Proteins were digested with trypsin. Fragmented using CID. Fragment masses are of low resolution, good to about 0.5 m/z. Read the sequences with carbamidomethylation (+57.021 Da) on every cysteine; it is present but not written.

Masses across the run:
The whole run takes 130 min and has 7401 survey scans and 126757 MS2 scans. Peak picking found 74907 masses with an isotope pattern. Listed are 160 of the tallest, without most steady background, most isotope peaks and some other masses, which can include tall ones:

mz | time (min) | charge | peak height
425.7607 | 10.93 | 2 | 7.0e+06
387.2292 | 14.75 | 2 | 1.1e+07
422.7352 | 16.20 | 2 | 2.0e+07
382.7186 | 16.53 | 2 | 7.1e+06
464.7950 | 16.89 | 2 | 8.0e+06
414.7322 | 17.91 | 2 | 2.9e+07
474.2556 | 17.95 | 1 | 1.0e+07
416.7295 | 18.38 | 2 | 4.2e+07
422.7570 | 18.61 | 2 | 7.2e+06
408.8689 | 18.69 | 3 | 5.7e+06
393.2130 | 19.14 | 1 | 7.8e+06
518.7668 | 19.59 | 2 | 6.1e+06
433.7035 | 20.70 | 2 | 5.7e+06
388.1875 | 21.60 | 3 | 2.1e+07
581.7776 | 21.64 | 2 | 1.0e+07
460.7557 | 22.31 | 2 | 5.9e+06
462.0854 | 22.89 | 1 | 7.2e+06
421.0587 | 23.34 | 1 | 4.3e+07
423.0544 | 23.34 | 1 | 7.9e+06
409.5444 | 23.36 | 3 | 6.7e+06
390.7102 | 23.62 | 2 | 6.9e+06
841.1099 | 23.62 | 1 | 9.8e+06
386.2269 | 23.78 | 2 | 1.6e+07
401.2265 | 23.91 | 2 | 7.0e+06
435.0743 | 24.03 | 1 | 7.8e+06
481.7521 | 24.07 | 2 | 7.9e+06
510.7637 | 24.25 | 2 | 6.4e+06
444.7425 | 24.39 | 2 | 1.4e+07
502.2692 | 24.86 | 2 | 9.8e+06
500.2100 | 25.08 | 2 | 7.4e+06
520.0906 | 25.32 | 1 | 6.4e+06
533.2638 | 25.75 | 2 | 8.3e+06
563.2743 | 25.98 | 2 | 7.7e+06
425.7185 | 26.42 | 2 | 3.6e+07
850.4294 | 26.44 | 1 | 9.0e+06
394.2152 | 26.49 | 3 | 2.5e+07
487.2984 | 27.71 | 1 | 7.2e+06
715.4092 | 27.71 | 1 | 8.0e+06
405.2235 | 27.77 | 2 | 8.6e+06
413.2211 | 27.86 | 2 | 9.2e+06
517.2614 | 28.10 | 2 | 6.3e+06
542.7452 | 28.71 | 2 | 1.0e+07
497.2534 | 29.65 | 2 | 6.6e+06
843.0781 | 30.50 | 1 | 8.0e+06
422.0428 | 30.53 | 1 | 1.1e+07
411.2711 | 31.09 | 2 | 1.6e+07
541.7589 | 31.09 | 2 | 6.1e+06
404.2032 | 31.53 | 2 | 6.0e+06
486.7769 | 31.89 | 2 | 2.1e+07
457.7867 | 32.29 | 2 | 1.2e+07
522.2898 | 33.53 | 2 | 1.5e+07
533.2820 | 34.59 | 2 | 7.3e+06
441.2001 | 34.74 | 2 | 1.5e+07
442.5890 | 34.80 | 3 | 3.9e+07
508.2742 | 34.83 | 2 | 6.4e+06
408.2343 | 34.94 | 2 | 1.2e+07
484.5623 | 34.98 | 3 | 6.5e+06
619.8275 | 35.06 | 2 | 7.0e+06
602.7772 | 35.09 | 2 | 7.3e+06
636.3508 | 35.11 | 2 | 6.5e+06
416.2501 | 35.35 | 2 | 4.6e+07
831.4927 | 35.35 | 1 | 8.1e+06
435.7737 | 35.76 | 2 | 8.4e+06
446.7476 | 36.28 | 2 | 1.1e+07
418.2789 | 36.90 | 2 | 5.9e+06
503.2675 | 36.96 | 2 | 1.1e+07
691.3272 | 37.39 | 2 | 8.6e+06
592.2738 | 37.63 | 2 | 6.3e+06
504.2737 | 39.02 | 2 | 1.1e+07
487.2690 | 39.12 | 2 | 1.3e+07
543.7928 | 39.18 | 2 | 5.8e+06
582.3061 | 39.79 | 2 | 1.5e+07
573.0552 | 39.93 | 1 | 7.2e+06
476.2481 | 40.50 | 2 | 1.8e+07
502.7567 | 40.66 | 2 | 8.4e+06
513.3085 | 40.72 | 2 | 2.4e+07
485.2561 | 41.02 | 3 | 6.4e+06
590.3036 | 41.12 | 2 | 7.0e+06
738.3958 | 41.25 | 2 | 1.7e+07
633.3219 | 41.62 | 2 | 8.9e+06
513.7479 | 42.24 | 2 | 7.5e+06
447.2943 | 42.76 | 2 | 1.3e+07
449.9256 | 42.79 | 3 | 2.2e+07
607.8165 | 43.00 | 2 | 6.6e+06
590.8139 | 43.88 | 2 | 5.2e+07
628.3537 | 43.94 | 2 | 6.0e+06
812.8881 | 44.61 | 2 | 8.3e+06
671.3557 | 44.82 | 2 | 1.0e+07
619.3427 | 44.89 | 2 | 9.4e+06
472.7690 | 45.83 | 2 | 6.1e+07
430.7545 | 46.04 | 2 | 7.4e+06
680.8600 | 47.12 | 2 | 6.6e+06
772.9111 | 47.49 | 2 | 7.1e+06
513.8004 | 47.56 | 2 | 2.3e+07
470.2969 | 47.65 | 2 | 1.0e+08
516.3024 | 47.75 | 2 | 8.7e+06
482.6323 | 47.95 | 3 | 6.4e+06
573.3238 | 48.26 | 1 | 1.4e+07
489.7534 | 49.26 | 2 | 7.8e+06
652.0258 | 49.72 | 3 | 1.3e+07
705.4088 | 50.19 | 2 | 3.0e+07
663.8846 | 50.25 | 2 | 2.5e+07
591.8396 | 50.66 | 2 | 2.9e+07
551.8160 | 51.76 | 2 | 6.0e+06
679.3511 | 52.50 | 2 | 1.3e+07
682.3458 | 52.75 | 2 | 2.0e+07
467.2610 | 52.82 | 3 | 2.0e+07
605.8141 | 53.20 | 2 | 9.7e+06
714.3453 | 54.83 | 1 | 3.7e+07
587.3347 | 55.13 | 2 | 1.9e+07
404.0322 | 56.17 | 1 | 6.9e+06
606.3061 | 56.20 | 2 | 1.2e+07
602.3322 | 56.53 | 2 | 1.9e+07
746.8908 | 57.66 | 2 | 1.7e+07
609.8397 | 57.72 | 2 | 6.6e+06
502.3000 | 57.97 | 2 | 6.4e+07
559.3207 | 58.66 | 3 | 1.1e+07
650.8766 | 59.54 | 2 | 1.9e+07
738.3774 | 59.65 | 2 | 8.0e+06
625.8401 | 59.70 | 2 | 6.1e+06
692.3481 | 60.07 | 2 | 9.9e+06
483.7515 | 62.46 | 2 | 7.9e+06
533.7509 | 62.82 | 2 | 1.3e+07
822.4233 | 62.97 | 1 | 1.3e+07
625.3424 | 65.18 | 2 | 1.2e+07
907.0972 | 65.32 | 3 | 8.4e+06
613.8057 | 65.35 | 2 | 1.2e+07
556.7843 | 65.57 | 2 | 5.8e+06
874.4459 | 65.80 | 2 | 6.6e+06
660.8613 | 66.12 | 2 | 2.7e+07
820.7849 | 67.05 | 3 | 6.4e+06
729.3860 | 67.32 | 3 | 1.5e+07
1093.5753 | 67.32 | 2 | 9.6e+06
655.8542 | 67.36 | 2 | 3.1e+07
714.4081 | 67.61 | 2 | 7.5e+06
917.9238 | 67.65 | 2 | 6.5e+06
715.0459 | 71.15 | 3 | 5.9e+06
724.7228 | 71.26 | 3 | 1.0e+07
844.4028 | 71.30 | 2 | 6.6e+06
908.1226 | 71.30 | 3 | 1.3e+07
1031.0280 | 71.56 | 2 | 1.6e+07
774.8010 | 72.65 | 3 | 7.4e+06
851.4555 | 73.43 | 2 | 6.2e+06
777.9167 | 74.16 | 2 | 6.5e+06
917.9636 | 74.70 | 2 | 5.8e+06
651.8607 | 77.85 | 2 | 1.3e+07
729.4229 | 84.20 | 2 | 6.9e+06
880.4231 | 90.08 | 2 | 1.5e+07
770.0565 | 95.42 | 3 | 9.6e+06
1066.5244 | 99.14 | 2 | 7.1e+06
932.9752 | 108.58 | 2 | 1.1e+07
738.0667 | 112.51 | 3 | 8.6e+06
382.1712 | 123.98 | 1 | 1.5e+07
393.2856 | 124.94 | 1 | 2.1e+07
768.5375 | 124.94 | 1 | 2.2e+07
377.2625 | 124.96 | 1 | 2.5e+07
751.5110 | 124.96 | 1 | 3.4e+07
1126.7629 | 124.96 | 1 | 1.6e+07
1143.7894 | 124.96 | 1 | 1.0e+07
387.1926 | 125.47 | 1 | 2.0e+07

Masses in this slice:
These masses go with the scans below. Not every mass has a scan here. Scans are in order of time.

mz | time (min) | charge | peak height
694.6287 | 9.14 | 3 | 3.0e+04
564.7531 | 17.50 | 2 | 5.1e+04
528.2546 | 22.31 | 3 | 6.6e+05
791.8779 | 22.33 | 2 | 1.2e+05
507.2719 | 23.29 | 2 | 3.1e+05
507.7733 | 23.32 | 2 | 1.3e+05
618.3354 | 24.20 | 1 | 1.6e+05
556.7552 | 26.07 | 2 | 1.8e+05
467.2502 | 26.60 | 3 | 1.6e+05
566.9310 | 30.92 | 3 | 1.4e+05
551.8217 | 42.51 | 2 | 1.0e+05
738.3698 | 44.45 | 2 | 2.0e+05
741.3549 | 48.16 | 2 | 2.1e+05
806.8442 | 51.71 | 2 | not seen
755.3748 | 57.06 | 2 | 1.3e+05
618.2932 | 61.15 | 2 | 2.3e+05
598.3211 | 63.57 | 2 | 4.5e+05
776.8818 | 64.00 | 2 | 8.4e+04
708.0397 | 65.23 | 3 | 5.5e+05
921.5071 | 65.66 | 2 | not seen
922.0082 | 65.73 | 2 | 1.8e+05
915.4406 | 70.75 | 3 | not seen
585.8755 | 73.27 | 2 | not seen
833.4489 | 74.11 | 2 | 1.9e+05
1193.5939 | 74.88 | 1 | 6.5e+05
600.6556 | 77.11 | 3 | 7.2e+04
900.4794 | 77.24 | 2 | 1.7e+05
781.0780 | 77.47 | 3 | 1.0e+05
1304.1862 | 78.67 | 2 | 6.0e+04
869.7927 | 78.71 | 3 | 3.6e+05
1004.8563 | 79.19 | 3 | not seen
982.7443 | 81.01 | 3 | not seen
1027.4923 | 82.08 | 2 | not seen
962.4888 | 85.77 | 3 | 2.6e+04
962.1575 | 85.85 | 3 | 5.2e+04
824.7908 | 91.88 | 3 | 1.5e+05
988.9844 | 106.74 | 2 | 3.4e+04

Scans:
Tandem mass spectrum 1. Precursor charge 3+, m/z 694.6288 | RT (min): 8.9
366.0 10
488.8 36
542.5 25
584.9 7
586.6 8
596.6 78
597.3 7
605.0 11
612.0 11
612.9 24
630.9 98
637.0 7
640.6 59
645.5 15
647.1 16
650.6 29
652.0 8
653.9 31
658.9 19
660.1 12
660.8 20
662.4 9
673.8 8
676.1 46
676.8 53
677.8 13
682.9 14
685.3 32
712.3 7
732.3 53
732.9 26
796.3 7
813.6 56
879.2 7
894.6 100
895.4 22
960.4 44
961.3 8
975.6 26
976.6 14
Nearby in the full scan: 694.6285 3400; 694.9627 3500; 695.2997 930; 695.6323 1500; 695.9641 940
Shortlist: no peptide assigned

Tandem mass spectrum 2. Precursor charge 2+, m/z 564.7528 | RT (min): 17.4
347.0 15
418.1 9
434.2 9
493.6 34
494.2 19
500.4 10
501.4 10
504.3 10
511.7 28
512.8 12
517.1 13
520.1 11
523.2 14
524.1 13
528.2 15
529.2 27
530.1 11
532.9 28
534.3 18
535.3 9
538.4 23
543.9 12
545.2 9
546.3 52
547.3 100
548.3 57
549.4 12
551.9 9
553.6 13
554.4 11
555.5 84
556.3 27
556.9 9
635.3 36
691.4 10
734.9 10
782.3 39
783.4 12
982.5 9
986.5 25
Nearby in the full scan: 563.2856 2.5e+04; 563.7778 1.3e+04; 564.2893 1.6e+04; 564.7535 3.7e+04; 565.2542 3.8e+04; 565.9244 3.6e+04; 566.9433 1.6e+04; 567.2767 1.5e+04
Shortlist:
1. AAGM[+15.9949]FSGTQDK	99%
Fragment assignments: 548.3 y5, 635.3 y6 +S, 782.3 y7 +F, 986.5 y9 +GM[+15.9949], 493.6 y9++, 529.2 y10++ +A, 347.0 b4, 494.2 b5 +F, 982.5 b10, 555.5 precursor-H2O++, 549.4 y5 M+1, 783.4 y7 M+1

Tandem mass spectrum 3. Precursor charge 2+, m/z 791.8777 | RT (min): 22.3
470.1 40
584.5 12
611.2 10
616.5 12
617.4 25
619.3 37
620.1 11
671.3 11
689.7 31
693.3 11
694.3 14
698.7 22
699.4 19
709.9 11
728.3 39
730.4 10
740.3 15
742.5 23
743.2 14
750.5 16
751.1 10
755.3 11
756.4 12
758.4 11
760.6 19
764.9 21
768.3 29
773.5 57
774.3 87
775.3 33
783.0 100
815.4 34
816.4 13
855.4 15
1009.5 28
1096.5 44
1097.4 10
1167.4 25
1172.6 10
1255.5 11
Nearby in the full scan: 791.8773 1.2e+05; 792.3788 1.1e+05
Shortlist:
1. VSTQASGHSGPYTYK	99%
Fragment assignments: 671.3 y5, 728.3 y6 +G, 815.4 y7 +S, 1096.5 y10 +SGH, 1167.4 y11 +A, 584.5 y11++, 742.5 y14++ +STQ, 768.3 b8, 855.4 b9 +S, 1172.6 b12 +GPY, 470.1 b5-NH3, 1255.5 b13-H2O, 740.3 a8, 1009.5 y9 or b11, 783.0 precursor-H2O++, 816.4 y7 M+1, 1097.4 y10 M+1

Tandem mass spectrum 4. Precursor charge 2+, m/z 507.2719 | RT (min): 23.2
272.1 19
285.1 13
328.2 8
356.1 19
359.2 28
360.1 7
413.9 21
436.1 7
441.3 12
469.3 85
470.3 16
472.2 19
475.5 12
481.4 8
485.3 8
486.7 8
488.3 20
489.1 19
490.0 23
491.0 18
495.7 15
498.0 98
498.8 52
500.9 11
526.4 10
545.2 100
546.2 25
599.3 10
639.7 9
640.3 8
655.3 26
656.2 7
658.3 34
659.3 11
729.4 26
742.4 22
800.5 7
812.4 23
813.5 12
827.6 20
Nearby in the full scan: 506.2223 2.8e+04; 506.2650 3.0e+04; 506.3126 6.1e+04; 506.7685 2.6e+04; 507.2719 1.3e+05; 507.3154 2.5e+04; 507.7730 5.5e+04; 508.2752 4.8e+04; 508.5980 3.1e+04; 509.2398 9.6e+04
Shortlist:
1. AAAAALGESPR	99%
Fragment assignments: 272.1 y2 +PR, 359.2 y3 +S, 488.3 y4 +E, 545.2 y5 +G, 658.3 y6 +L, 729.4 y7 +A, 800.5 y8 +A, 436.1 y9++ +A, 285.1 b4, 356.1 b5 +A, 469.3 b6 +L, 526.4 b7 +G, 655.3 b8 +E, 742.4 b9 +S, 640.3 y6-H2O, 328.2 a5, 441.3 a6, 498.0 precursor-H2O++, 360.1 y3 M+1, 470.3 b6 M+1, 546.2 y5 M+1, 656.2 b8 M+1, 659.3 y6 M+1

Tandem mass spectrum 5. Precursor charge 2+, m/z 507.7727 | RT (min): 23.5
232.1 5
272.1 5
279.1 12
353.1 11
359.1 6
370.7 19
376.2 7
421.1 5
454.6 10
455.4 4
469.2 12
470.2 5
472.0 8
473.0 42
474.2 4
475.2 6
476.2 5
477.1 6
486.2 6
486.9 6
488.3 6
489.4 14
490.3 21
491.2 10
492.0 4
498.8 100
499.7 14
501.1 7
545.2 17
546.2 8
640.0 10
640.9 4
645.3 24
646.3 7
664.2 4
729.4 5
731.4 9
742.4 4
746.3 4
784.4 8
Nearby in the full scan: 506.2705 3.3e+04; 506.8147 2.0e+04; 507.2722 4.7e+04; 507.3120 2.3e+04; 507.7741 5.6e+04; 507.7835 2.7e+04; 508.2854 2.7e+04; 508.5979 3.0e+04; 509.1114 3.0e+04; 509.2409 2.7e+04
Shortlist:
1. AAAAALGESPR selected as M+1	99%
Fragment assignments: 272.1 y2 +PR, 359.1 y3 +S, 488.3 y4 +E, 545.2 y5 +G, 729.4 y7 +AL, 469.2 b6, 742.4 b9 +GES, 546.2 y5 M+1

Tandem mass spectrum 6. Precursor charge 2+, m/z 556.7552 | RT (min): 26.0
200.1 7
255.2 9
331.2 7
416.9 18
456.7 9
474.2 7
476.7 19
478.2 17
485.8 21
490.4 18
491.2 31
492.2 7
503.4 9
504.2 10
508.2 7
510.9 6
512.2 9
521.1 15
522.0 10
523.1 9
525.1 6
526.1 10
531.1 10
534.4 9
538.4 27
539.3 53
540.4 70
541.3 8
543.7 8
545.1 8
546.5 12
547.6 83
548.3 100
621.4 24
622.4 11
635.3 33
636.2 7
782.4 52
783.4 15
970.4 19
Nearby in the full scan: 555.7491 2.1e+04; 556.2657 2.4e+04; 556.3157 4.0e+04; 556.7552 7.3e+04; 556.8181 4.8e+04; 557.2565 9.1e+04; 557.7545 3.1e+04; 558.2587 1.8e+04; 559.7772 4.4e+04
Relative to scan 2, this peptide measures about 16.00 Da lighter. Recurring here: that scan's y6 and y7. Shifted by that mass, divided by the ion's charge: that scan's b4 to 331.2, b5 to 478.2, y9 to 970.4, y9++ to 485.8, y10++ to 521.1.
Shortlist:
1. AAGMFSGTQDK	99%
Fragment assignments: 491.2 y4, 635.3 y6 +SG, 782.4 y7 +F, 970.4 y9 +GM, 485.8 y9++, 521.1 y10++ +A, 200.1 b3 +AAG, 331.2 b4 +M, 478.2 b5 +F, 474.2 y4-NH3, 476.7 y9-H2O++, 512.2 y10-H2O++, 547.6 precursor-H2O++, 492.2 y4 M+1, 636.2 y6 M+1, 783.4 y7 M+1

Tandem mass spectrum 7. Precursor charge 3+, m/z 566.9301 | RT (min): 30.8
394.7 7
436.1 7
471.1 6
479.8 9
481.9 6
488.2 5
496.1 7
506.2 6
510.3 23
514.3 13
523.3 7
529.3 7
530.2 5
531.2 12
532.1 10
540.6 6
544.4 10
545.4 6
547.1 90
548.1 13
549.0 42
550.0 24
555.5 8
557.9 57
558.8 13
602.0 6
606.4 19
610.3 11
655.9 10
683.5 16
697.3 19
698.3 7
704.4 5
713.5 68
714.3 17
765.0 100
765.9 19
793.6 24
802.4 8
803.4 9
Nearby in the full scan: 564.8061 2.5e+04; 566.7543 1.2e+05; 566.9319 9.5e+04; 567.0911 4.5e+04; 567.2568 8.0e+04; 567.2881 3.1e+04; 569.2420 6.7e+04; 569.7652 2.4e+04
Shortlist:
1. LCDVAEAHPTDDTVR	99%
Fragment assignments: 803.4 y7, 506.2 y9++ +AH, 606.4 y11++ +AE, 655.9 y12++ +V, 793.6 y14++ +CD, 488.2 b4, 713.5 y13++ or b13++

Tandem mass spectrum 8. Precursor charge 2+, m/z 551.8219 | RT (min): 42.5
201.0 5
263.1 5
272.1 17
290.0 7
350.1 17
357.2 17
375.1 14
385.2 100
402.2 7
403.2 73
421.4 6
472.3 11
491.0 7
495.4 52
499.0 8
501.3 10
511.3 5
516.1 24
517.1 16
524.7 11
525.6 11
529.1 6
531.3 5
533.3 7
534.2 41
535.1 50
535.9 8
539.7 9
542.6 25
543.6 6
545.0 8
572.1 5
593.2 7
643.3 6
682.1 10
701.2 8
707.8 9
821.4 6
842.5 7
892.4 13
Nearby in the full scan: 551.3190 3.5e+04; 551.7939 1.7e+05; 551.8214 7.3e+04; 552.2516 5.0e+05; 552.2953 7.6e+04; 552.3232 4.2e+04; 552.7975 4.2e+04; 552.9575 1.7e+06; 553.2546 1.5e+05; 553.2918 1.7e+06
Shortlist:
1. LFQAAAVGAVR	99%
Fragment assignments: 402.2 y4, 501.3 y5 +V, 643.3 y7 +AA, 842.5 y9 +QA, 495.4 y10++ +F, 531.3 b5, 701.2 b7 +AV, 385.2 y4-NH3, 542.6 precursor-H2O++

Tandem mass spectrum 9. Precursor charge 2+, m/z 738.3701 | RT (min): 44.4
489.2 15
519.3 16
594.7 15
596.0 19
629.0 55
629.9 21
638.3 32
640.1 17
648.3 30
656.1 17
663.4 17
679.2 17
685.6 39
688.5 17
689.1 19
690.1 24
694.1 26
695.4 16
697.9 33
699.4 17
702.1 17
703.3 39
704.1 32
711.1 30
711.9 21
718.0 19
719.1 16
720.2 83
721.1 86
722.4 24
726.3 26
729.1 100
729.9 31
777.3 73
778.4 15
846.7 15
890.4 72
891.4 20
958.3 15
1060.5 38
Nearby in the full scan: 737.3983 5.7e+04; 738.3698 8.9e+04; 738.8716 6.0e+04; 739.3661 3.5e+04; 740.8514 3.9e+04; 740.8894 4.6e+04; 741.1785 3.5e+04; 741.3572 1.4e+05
Shortlist:
1. LSSQGLIEESEGAR	99%
Fragment assignments: 519.3 y5, 648.3 y6 +E, 777.3 y7 +E, 890.4 y8 +I, 1060.5 y10 +GL, 638.3 y12++ +SQ, 699.4 b7, 729.1 precursor-H2O++, 778.4 y7 M+1, 891.4 y8 M+1

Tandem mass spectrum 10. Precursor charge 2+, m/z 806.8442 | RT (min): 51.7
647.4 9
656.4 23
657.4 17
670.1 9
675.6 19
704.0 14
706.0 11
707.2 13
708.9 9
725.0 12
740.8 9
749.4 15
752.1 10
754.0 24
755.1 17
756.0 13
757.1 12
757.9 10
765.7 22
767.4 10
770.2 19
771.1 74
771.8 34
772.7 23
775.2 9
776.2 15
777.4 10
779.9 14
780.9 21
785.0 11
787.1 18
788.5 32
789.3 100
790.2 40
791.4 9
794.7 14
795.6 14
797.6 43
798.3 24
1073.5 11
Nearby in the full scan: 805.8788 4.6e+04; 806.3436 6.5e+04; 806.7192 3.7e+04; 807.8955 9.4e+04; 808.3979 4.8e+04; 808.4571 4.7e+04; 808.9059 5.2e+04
Shortlist:
1. DFFETSDHSQWGR selected as M+1	45%
Fragment assignments: 770.2 y6, 1073.5 y9 +TSD, 797.6 precursor-H2O++

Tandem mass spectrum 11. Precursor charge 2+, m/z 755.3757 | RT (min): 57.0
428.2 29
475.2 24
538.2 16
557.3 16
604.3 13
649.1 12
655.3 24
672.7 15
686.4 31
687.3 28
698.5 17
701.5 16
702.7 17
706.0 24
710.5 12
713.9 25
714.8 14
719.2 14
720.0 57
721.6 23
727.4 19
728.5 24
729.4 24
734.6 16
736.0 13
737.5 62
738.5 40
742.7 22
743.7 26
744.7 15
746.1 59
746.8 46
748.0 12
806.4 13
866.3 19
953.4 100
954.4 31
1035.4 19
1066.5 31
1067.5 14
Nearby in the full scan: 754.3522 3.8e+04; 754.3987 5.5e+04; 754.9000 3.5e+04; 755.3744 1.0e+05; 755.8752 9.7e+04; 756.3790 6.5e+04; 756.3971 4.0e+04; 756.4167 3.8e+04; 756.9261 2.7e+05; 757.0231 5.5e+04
Shortlist:
1. LSDQLSDFETLNK	99%
Fragment assignments: 475.2 y4, 604.3 y5 +E, 866.3 y7 +DF, 953.4 y8 +S, 1066.5 y9 +L, 655.3 y11++ +DQ, 557.3 b5, 1035.4 b9, 746.1 precursor-H2O++, 954.4 y8 M+1, 1067.5 y9 M+1

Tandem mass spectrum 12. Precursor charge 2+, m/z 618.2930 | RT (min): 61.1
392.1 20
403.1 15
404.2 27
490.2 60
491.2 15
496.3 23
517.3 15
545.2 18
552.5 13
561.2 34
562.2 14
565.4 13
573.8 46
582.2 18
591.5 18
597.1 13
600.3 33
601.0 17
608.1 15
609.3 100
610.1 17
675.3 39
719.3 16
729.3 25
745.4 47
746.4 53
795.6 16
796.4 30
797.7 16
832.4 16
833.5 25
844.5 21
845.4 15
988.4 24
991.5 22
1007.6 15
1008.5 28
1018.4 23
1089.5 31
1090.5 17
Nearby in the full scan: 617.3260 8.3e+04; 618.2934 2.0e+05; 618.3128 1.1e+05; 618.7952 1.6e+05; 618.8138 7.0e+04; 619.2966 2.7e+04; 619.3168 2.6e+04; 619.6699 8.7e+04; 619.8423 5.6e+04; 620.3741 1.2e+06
Shortlist:
1. WFGGNLASGGAAGA	99%
Fragment assignments: 403.1 y6, 490.2 y7 +S, 561.2 y8 +A, 675.3 b6, 746.4 b7 +A, 833.5 b8 +S, 1018.4 b11 +GGA, 1089.5 b12 +A, 545.2 b5-NH3, 729.3 b7-NH3, 609.3 precursor-H2O++, 491.2 y7 M+1, 1090.5 b12 M+1

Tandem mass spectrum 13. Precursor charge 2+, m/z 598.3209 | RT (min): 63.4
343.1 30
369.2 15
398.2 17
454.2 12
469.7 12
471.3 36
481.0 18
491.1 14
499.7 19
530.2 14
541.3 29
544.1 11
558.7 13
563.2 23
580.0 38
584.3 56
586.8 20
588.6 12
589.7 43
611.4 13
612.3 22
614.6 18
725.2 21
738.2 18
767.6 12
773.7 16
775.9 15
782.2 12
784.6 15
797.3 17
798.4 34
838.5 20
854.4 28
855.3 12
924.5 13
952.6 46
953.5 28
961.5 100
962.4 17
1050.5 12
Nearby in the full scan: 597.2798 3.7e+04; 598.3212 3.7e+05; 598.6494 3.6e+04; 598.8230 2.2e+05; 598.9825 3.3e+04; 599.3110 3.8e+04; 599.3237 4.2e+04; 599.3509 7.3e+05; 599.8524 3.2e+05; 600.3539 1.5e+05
Shortlist:
1. SFYDVLQVPK	99%
Fragment assignments: 343.1 y3 +VPK, 471.3 y4 +Q, 584.3 y5 +L, 798.4 y7 +DV, 961.5 y8 +Y, 398.2 b3 +SFY, 612.3 b5 +DV, 725.2 b6 +L, 952.6 b8 +QV, 454.2 y4-NH3, 589.7 precursor-H2O++, 953.5 b8 M+1, 962.4 y8 M+1

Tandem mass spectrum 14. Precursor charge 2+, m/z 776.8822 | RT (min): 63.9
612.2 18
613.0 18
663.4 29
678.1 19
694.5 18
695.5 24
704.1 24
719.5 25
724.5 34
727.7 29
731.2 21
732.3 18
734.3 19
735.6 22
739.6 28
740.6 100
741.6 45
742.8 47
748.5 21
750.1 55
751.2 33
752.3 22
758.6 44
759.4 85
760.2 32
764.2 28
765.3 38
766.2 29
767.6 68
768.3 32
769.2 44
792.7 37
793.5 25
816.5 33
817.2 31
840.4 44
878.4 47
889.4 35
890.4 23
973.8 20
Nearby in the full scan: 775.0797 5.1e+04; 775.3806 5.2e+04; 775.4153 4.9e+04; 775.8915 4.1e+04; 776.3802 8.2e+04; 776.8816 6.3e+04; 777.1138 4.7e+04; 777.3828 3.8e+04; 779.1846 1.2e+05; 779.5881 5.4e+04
Shortlist: unknown

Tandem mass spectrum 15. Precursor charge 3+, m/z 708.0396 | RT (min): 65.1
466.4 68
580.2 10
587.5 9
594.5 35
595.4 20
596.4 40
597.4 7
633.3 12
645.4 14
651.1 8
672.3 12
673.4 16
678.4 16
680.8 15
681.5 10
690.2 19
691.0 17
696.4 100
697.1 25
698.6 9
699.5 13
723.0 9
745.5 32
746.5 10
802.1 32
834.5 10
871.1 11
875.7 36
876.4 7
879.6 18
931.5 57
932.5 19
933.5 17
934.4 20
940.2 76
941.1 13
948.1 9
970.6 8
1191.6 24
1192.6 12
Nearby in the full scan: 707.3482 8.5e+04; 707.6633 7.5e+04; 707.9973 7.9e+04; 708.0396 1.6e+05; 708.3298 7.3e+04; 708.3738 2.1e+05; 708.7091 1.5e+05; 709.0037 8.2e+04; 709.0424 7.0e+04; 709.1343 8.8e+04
Shortlist:
1. DQEFIEATKEPGVTFLVAK	99%
Fragment assignments: 678.4 y6, 834.5 y8 +GV, 931.5 y9 +P, 466.4 y9++, 594.5 y11++ +KE, 645.4 y12++ +T, 680.8 y13++ +A, 745.5 y14++ +E, 802.1 y15++ +I, 875.7 y16++ +F, 940.2 y17++ +E, 633.3 b5, 934.4 b8 +EAT, 1191.6 b10 +KE, 596.4 b10++, 673.4 b12++ +PG, 723.0 b13++ +V, 587.5 b10-H2O++, 932.5 y9 M+1, 1192.6 b10 M+1

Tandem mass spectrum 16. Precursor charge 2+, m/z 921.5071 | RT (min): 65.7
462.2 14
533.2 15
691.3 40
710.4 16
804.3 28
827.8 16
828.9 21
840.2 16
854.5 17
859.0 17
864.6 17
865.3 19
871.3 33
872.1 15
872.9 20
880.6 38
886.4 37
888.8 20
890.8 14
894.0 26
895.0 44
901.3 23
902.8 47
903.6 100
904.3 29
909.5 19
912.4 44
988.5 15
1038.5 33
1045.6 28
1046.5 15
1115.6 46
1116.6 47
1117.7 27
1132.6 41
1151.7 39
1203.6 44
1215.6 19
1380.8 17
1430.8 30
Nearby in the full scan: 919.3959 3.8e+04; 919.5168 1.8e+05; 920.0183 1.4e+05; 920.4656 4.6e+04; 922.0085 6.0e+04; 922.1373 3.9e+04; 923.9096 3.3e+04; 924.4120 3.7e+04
Shortlist:
1. NALIGGIASGALISAASNNK	99%
Fragment assignments: 462.2 y4, 533.2 y5 +A, 691.3 y7 +SA, 804.3 y8 +I, 988.5 y10 +AL, 1045.6 y11 +G, 1132.6 y12 +S, 1203.6 y13 +A, 1430.8 y16 +GGI, 828.9 y18++ +LI, 864.6 y19++ +A, 710.4 b8, 854.5 b10 +SG, 1038.5 b12 +AL, 1151.7 b13 +I, 1380.8 b16 +SAA, 1115.6 y12-NH3, 912.4 precursor-H2O++, 1046.5 y11 M+1

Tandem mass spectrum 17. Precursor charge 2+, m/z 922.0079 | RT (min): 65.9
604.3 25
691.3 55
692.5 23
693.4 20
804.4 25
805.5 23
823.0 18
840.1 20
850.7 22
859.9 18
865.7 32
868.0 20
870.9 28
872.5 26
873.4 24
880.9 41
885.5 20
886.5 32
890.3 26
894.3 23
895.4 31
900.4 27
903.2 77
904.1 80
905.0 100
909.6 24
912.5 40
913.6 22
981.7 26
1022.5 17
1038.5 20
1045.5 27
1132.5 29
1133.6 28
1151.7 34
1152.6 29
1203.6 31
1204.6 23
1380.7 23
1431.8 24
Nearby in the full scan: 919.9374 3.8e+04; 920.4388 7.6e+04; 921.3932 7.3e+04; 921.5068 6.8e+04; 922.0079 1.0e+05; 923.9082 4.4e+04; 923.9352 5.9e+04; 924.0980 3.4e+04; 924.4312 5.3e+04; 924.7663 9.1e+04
Shortlist:
1. NALIGGIASGALISAASNNK selected as M+1	90%
Fragment assignments: 604.3 y6, 691.3 y7 +S, 804.4 y8 +I, 1045.5 y11 +GAL, 1132.5 y12 +S, 1203.6 y13 +A, 1038.5 b12, 1151.7 b13 +I, 1380.7 b16 +SAA, 900.4 y9-NH3, 912.5 precursor-H2O++, 692.5 y7 M+1, 1152.6 b13 M+1, 1204.6 y13 M+1

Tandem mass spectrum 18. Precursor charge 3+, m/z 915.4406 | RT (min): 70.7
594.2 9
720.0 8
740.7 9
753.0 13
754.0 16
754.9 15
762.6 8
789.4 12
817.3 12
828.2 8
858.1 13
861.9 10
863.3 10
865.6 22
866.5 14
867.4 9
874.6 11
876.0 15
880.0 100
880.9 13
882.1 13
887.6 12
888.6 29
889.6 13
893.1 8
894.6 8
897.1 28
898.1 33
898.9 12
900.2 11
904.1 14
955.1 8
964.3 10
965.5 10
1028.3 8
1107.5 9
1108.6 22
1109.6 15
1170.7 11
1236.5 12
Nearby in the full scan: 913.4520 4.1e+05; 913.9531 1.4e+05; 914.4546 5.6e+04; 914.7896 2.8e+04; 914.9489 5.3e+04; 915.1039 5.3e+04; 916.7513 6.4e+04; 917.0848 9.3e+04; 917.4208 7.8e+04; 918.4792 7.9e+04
Shortlist:
1. SGPYGGIFRPDNFVFGQSGAGNNWAK selected as M+1	55%
Fragment assignments: 817.3 y8, 1236.5 y12, 828.2 b15++, 964.3 b18++ +GQS, 1028.3 b20++ +GA, 1170.7 b23++ +GNN

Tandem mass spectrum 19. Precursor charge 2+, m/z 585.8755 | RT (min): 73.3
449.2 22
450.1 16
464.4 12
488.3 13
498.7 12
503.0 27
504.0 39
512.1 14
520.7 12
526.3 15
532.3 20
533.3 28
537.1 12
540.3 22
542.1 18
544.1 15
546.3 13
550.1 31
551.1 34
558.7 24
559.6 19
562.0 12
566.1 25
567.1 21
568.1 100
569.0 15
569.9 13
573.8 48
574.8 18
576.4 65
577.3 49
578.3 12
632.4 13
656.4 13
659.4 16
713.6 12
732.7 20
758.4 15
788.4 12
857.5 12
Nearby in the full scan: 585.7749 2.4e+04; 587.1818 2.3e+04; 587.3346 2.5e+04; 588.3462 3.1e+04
Shortlist:
1. SLLVVLTQLGK	90%
Fragment assignments: 546.3 y5, 659.4 y6 +L, 758.4 y7 +V, 857.5 y8 +V, 576.4 precursor-H2O++

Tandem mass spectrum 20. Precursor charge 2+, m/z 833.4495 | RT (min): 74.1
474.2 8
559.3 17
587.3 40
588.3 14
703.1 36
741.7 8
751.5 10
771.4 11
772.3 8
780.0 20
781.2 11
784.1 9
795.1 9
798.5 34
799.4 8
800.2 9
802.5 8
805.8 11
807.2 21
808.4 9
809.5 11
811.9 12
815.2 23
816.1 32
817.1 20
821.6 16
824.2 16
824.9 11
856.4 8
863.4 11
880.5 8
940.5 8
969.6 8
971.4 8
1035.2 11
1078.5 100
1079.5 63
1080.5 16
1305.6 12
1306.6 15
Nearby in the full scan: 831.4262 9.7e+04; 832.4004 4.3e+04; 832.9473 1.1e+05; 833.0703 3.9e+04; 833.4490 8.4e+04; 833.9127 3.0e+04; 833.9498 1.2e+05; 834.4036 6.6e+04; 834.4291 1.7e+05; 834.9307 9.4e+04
Shortlist:
1. IFVGGLPTALTDGEFK selected as M+1	90%
Fragment assignments: 809.5 y7, 880.5 y8 +A, 1078.5 y10 +PT, 1305.6 y13 +GGL, 703.1 y14++ +V, 474.2 b5, 587.3 b6 +L, 856.4 b9 +PTA, 969.6 b10 +L, 863.4 y8-NH3, 559.3 a6, 824.2 precursor-H2O++, 588.3 b6 M+1, 1079.5 y10 M+1

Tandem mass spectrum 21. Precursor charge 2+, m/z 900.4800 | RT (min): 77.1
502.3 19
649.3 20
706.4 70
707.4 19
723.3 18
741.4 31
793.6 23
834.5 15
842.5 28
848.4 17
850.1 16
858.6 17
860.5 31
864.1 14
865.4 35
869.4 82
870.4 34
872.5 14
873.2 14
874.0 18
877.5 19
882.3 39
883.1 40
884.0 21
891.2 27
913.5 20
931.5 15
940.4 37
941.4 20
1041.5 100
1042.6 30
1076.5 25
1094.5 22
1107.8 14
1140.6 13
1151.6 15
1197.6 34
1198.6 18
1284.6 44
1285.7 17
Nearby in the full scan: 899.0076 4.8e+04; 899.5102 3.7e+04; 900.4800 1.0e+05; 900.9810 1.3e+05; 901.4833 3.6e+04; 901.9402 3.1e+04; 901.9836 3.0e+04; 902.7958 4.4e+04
Shortlist:
1. TLTSLSGVTAYGFDLVR	99%
Fragment assignments: 502.3 y4, 649.3 y5 +F, 706.4 y6 +G, 869.4 y7 +Y, 940.4 y8 +A, 1041.5 y9 +T, 1140.6 y10 +V, 1197.6 y11 +G, 1284.6 y12 +S, 793.6 y15++ +TSL, 850.1 y16++ +L, 860.5 b9, 931.5 b10 +A, 1094.5 b11 +Y, 1151.6 b12 +G, 741.4 b8-H2O, 913.5 b10-H2O, 1076.5 b11-H2O, 707.4 y6 M+1, 870.4 y7 M+1, 941.4 y8 M+1, 1042.6 y9 M+1, 1198.6 y11 M+1, 1285.7 y12 M+1

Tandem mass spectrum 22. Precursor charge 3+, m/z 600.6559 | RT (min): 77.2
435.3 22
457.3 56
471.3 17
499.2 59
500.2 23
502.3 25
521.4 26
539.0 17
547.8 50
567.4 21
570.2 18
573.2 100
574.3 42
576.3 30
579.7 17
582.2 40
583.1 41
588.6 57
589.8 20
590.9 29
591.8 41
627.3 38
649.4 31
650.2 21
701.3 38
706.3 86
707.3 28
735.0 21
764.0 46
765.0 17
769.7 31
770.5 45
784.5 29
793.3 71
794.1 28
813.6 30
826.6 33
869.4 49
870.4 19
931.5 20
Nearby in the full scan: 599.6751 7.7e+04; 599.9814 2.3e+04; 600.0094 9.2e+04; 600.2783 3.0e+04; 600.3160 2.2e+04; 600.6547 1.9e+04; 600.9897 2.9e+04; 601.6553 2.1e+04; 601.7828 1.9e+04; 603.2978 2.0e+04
The same neutral mass as scan 21, in a different charge state and at about the same time. The peaks in common include that scan's b10, y4, y5, y6, y7 and y15++.
Shortlist:
1. TLTSLSGVTAYGFDLVR	90%
Fragment assignments: 502.3 y4, 649.4 y5 +F, 706.3 y6 +G, 869.4 y7 +Y, 435.3 y7++, 521.4 y9++ +TA, 793.3 y15++, 931.5 b10, 547.8 b11++ +Y, 576.3 b12++ +G, 764.0 b15++ +FDL, 813.6 b16++ +V, 539.0 b11-H2O++, 567.4 b12-H2O++, 870.4 y7 M+1

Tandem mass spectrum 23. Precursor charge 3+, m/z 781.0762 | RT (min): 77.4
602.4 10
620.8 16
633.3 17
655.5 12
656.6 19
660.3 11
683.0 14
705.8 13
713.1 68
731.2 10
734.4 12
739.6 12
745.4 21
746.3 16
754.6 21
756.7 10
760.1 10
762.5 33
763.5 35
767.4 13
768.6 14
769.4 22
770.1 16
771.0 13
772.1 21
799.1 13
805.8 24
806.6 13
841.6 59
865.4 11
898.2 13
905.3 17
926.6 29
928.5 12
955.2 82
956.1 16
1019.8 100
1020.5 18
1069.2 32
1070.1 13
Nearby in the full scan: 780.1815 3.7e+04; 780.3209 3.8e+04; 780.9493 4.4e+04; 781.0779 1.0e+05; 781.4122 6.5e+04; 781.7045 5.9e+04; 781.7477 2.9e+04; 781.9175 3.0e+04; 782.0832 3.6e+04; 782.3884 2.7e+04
Shortlist:
1. GFVEGGIASIVAGCSTHPLDLIK	99%
Fragment assignments: 620.8 y11++, 656.6 y12++ +A, 705.8 y13++ +V, 762.5 y14++ +I, 805.8 y15++ +S, 841.6 y16++ +A, 898.2 y17++ +I, 926.6 y18++ +G, 955.2 y19++ +G, 1019.8 y20++ +E, 1069.2 y21++ +V, 713.1 y21+++, 660.3 b7

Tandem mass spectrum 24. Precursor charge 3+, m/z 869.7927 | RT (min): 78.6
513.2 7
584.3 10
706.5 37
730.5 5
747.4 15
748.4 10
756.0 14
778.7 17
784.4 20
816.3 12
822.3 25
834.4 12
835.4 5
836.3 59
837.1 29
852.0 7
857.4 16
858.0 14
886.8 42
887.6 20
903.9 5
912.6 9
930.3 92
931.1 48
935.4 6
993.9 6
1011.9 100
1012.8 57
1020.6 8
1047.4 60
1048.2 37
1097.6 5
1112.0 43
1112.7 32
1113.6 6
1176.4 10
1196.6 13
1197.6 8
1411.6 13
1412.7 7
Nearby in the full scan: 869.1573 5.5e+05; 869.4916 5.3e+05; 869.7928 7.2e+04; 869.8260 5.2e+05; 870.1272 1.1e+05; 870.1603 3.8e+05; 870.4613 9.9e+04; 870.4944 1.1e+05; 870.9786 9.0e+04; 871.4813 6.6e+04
Shortlist:
1. GAIVNIGSGAASVVPSDPLYSVYAATK	60%
Fragment assignments: 1112.7 y10, 1411.6 y13 +PSD, 706.5 y13++, 756.0 y14++ +V, 1020.6 y21++, 1097.6 b13, 1196.6 b14 +V, 935.4 b20++, 822.3 b10-H2O, 747.4 y14-NH3++ or y14-H2O++, 1113.6 y10 M+1, 1197.6 b14 M+1, 1412.7 y13 M+1

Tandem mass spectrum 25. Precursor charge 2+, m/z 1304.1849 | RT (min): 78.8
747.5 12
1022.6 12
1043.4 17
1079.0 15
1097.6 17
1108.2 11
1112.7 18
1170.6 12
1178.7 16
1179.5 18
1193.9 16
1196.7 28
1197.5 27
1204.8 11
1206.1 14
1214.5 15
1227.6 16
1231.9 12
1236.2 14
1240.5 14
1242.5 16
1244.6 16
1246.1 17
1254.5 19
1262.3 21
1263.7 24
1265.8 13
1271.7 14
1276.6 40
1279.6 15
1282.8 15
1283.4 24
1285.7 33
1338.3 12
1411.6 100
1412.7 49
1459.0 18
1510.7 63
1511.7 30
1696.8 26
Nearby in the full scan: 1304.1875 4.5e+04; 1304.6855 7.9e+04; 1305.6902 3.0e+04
Shortlist:
1. GAIVNIGSGAASVVPSDPLYSVYAATK	60%
Fragment assignments: 1112.7 y10, 1227.6 y11 +D, 1411.6 y13 +PS, 1510.7 y14 +V, 1696.8 y16 +SV, 1097.6 b13, 1196.7 b14 +V, 1178.7 b14-H2O, 1179.5 b14-NH3, 1276.6 b15-NH3, 1412.7 y13 M+1, 1511.7 y14 M+1

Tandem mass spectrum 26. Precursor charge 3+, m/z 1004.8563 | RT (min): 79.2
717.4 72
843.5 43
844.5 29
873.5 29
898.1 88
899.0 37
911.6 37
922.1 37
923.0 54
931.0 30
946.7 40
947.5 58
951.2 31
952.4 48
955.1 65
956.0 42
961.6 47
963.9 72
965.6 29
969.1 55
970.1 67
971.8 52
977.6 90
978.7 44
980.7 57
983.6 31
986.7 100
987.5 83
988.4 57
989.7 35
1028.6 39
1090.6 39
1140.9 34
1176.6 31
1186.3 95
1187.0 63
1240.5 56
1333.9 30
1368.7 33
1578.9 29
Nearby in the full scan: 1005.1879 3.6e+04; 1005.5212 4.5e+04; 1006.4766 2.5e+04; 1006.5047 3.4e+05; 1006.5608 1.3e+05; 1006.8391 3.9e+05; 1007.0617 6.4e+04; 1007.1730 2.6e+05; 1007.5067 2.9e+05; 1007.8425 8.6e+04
Shortlist:
1. AALAGSTAAEPLDVLVVGGGATGCGVALDAATR selected as M+1	60%
Fragment assignments: 873.5 y9, 1090.6 y11 +GC, 843.5 b10, 1578.9 b17, 961.6 b22++, 1240.5 b28++, 1368.7 b31++ +DAA, 717.4 y7 or y16++, 844.5 b10 M+1

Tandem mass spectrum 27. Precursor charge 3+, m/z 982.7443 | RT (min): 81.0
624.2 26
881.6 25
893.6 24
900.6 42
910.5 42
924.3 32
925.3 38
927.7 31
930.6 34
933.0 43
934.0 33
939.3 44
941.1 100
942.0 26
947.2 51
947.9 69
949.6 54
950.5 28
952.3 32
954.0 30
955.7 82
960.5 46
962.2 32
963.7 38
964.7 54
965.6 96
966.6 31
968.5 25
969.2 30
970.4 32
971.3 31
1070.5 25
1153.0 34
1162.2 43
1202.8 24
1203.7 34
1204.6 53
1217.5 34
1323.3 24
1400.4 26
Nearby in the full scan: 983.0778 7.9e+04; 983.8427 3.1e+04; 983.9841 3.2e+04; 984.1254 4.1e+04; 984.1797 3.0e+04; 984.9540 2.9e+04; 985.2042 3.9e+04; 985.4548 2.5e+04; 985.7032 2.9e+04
Shortlist:
1. NSCYVSDDGASMLCFDTLSETAEFAR	60%
Fragment assignments: 910.5 y8, 939.3 y16++, 1162.2 y21++, 624.2 b5, 1400.4 b13, 962.2 b17++, 893.6 y8-NH3, 1202.8 y22-H2O++

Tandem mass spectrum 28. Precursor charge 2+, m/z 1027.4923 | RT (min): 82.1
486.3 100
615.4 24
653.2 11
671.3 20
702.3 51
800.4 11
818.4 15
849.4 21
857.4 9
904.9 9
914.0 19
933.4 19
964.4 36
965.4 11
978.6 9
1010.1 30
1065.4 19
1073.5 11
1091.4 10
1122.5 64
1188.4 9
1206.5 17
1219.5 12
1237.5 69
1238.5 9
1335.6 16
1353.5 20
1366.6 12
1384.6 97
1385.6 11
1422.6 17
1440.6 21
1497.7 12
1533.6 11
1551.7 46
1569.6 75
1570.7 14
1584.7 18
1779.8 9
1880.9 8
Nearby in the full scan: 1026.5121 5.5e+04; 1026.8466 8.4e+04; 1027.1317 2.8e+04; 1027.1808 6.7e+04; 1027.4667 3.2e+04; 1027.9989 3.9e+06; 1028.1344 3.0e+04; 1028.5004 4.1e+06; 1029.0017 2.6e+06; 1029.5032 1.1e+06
Shortlist: not identified

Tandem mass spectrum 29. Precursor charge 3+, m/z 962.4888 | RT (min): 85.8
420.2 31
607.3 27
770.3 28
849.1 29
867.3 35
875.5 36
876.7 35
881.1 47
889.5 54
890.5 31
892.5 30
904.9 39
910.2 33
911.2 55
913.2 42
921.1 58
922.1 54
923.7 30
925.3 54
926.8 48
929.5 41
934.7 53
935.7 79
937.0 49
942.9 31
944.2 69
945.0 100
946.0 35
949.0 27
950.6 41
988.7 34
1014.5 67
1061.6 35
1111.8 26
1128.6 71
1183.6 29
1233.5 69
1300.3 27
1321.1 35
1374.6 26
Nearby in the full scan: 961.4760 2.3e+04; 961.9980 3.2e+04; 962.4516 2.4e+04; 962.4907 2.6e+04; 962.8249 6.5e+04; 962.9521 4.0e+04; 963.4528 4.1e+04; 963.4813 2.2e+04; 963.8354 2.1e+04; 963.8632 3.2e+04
Shortlist:
1. GSVPGYSVNTVDTTGAGDAFVGSLLVSVSK selected as M+1	60%
Fragment assignments: 420.2 y4, 889.5 y9, 988.7 y10 +V, 1321.1 y27++, 1061.6 b11, 875.5 b19++, 949.0 b20++ +F, 1183.6 b25++, 1233.5 b26++ +V, 890.5 y9 M+1

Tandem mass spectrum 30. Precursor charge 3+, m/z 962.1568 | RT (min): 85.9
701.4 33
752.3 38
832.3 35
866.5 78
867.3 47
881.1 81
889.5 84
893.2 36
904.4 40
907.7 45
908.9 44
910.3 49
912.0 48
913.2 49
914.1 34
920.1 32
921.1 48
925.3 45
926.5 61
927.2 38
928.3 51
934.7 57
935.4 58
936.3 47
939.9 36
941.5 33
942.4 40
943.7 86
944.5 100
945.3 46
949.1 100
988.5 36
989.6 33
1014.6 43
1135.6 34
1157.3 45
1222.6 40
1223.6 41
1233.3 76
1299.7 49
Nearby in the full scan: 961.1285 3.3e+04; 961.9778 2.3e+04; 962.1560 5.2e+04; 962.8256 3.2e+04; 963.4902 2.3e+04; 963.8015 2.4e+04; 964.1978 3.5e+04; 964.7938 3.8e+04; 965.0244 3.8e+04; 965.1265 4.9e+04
Shortlist:
1. GSVPGYSVNTVDTTGAGDAFVGSLLVSVSK	60%
Fragment assignments: 832.3 y8, 889.5 y9 +G, 988.5 y10 +V, 1135.6 y11 +F, 949.1 b20++, 1233.3 b26++

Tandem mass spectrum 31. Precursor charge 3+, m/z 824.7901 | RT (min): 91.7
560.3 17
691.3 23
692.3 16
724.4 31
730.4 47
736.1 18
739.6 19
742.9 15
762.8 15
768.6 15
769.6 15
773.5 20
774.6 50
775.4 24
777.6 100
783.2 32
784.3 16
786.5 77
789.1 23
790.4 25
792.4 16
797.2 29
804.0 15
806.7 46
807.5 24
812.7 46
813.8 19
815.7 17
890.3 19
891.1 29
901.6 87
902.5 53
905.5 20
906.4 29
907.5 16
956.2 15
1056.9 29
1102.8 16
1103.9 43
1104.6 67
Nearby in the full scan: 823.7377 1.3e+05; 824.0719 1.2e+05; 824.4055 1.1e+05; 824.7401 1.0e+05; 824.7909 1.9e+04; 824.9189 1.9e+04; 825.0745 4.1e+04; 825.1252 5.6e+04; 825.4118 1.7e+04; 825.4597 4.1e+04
Shortlist:
1. KELDALLSDDSLATVPFLILGNK	60%
Fragment assignments: 901.6 y8, 777.6 b15-H2O++, 956.2 b18-H2O++, 786.5 b15++ or y7-H2O, 902.5 y8 M+1

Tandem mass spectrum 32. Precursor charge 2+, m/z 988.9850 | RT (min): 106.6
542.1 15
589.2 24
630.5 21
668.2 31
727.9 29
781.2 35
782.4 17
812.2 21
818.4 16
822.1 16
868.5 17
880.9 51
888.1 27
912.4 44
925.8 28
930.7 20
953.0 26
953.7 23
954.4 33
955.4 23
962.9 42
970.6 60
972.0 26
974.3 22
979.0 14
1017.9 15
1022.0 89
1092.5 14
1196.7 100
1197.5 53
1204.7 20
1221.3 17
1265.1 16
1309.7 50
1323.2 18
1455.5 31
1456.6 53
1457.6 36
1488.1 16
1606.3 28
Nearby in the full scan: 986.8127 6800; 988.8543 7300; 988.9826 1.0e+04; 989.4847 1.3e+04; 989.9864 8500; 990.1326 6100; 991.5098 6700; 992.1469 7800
Shortlist:
1. DELYFLPDVAEYFLSR	90%
Fragment assignments: 1196.7 y10, 1309.7 y11 +L, 1456.6 y12 +F, 668.2 b5, 781.2 b6 +L, 1092.5 b9 +PDV, 1455.5 b12 +AEY, 782.4 b6 M+1, 1197.5 y10 M+1, 1457.6 y12 M+1

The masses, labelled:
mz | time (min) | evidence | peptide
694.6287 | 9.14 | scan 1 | no label
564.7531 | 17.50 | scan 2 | AAGM[+15.9949]FSGTQDK
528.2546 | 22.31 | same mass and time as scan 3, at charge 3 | VSTQASGHSGPYTYK
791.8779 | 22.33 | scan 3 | VSTQASGHSGPYTYK
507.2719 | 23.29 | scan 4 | AAAAALGESPR
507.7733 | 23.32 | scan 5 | AAAAALGESPR selected as M+1
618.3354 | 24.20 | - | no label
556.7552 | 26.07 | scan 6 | AAGMFSGTQDK
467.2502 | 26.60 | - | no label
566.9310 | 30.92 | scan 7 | LCDVAEAHPTDDTVR
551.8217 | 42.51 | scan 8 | LFQAAAVGAVR
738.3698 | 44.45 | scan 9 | LSSQGLIEESEGAR
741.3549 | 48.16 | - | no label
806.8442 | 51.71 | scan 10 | DFFETSDHSQWGR selected as M+1 (only a guess)
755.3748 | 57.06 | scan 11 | LSDQLSDFETLNK
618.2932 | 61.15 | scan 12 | WFGGNLASGGAAGA
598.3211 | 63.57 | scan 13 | SFYDVLQVPK
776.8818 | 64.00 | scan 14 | no label
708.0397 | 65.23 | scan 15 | DQEFIEATKEPGVTFLVAK
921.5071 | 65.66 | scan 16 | NALIGGIASGALISAASNNK
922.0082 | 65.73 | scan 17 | NALIGGIASGALISAASNNK selected as M+1
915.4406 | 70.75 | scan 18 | SGPYGGIFRPDNFVFGQSGAGNNWAK selected as M+1 (uncertain)
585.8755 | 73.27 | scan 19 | SLLVVLTQLGK
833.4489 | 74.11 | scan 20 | IFVGGLPTALTDGEFK selected as M+1
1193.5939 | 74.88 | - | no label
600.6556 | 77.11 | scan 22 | TLTSLSGVTAYGFDLVR
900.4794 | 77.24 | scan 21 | TLTSLSGVTAYGFDLVR
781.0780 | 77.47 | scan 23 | GFVEGGIASIVAGCSTHPLDLIK
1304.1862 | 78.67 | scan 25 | GAIVNIGSGAASVVPSDPLYSVYAATK (uncertain)
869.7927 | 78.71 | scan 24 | GAIVNIGSGAASVVPSDPLYSVYAATK (uncertain)
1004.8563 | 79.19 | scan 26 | AALAGSTAAEPLDVLVVGGGATGCGVALDAATR selected as M+1 (uncertain)
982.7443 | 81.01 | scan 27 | NSCYVSDDGASMLCFDTLSETAEFAR (uncertain)
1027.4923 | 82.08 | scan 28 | no label
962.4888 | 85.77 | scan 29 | GSVPGYSVNTVDTTGAGDAFVGSLLVSVSK selected as M+1 (uncertain)
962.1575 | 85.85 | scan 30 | GSVPGYSVNTVDTTGAGDAFVGSLLVSVSK (uncertain)
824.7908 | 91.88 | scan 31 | KELDALLSDDSLATVPFLILGNK (uncertain)
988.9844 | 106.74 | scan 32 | DELYFLPDVAEYFLSR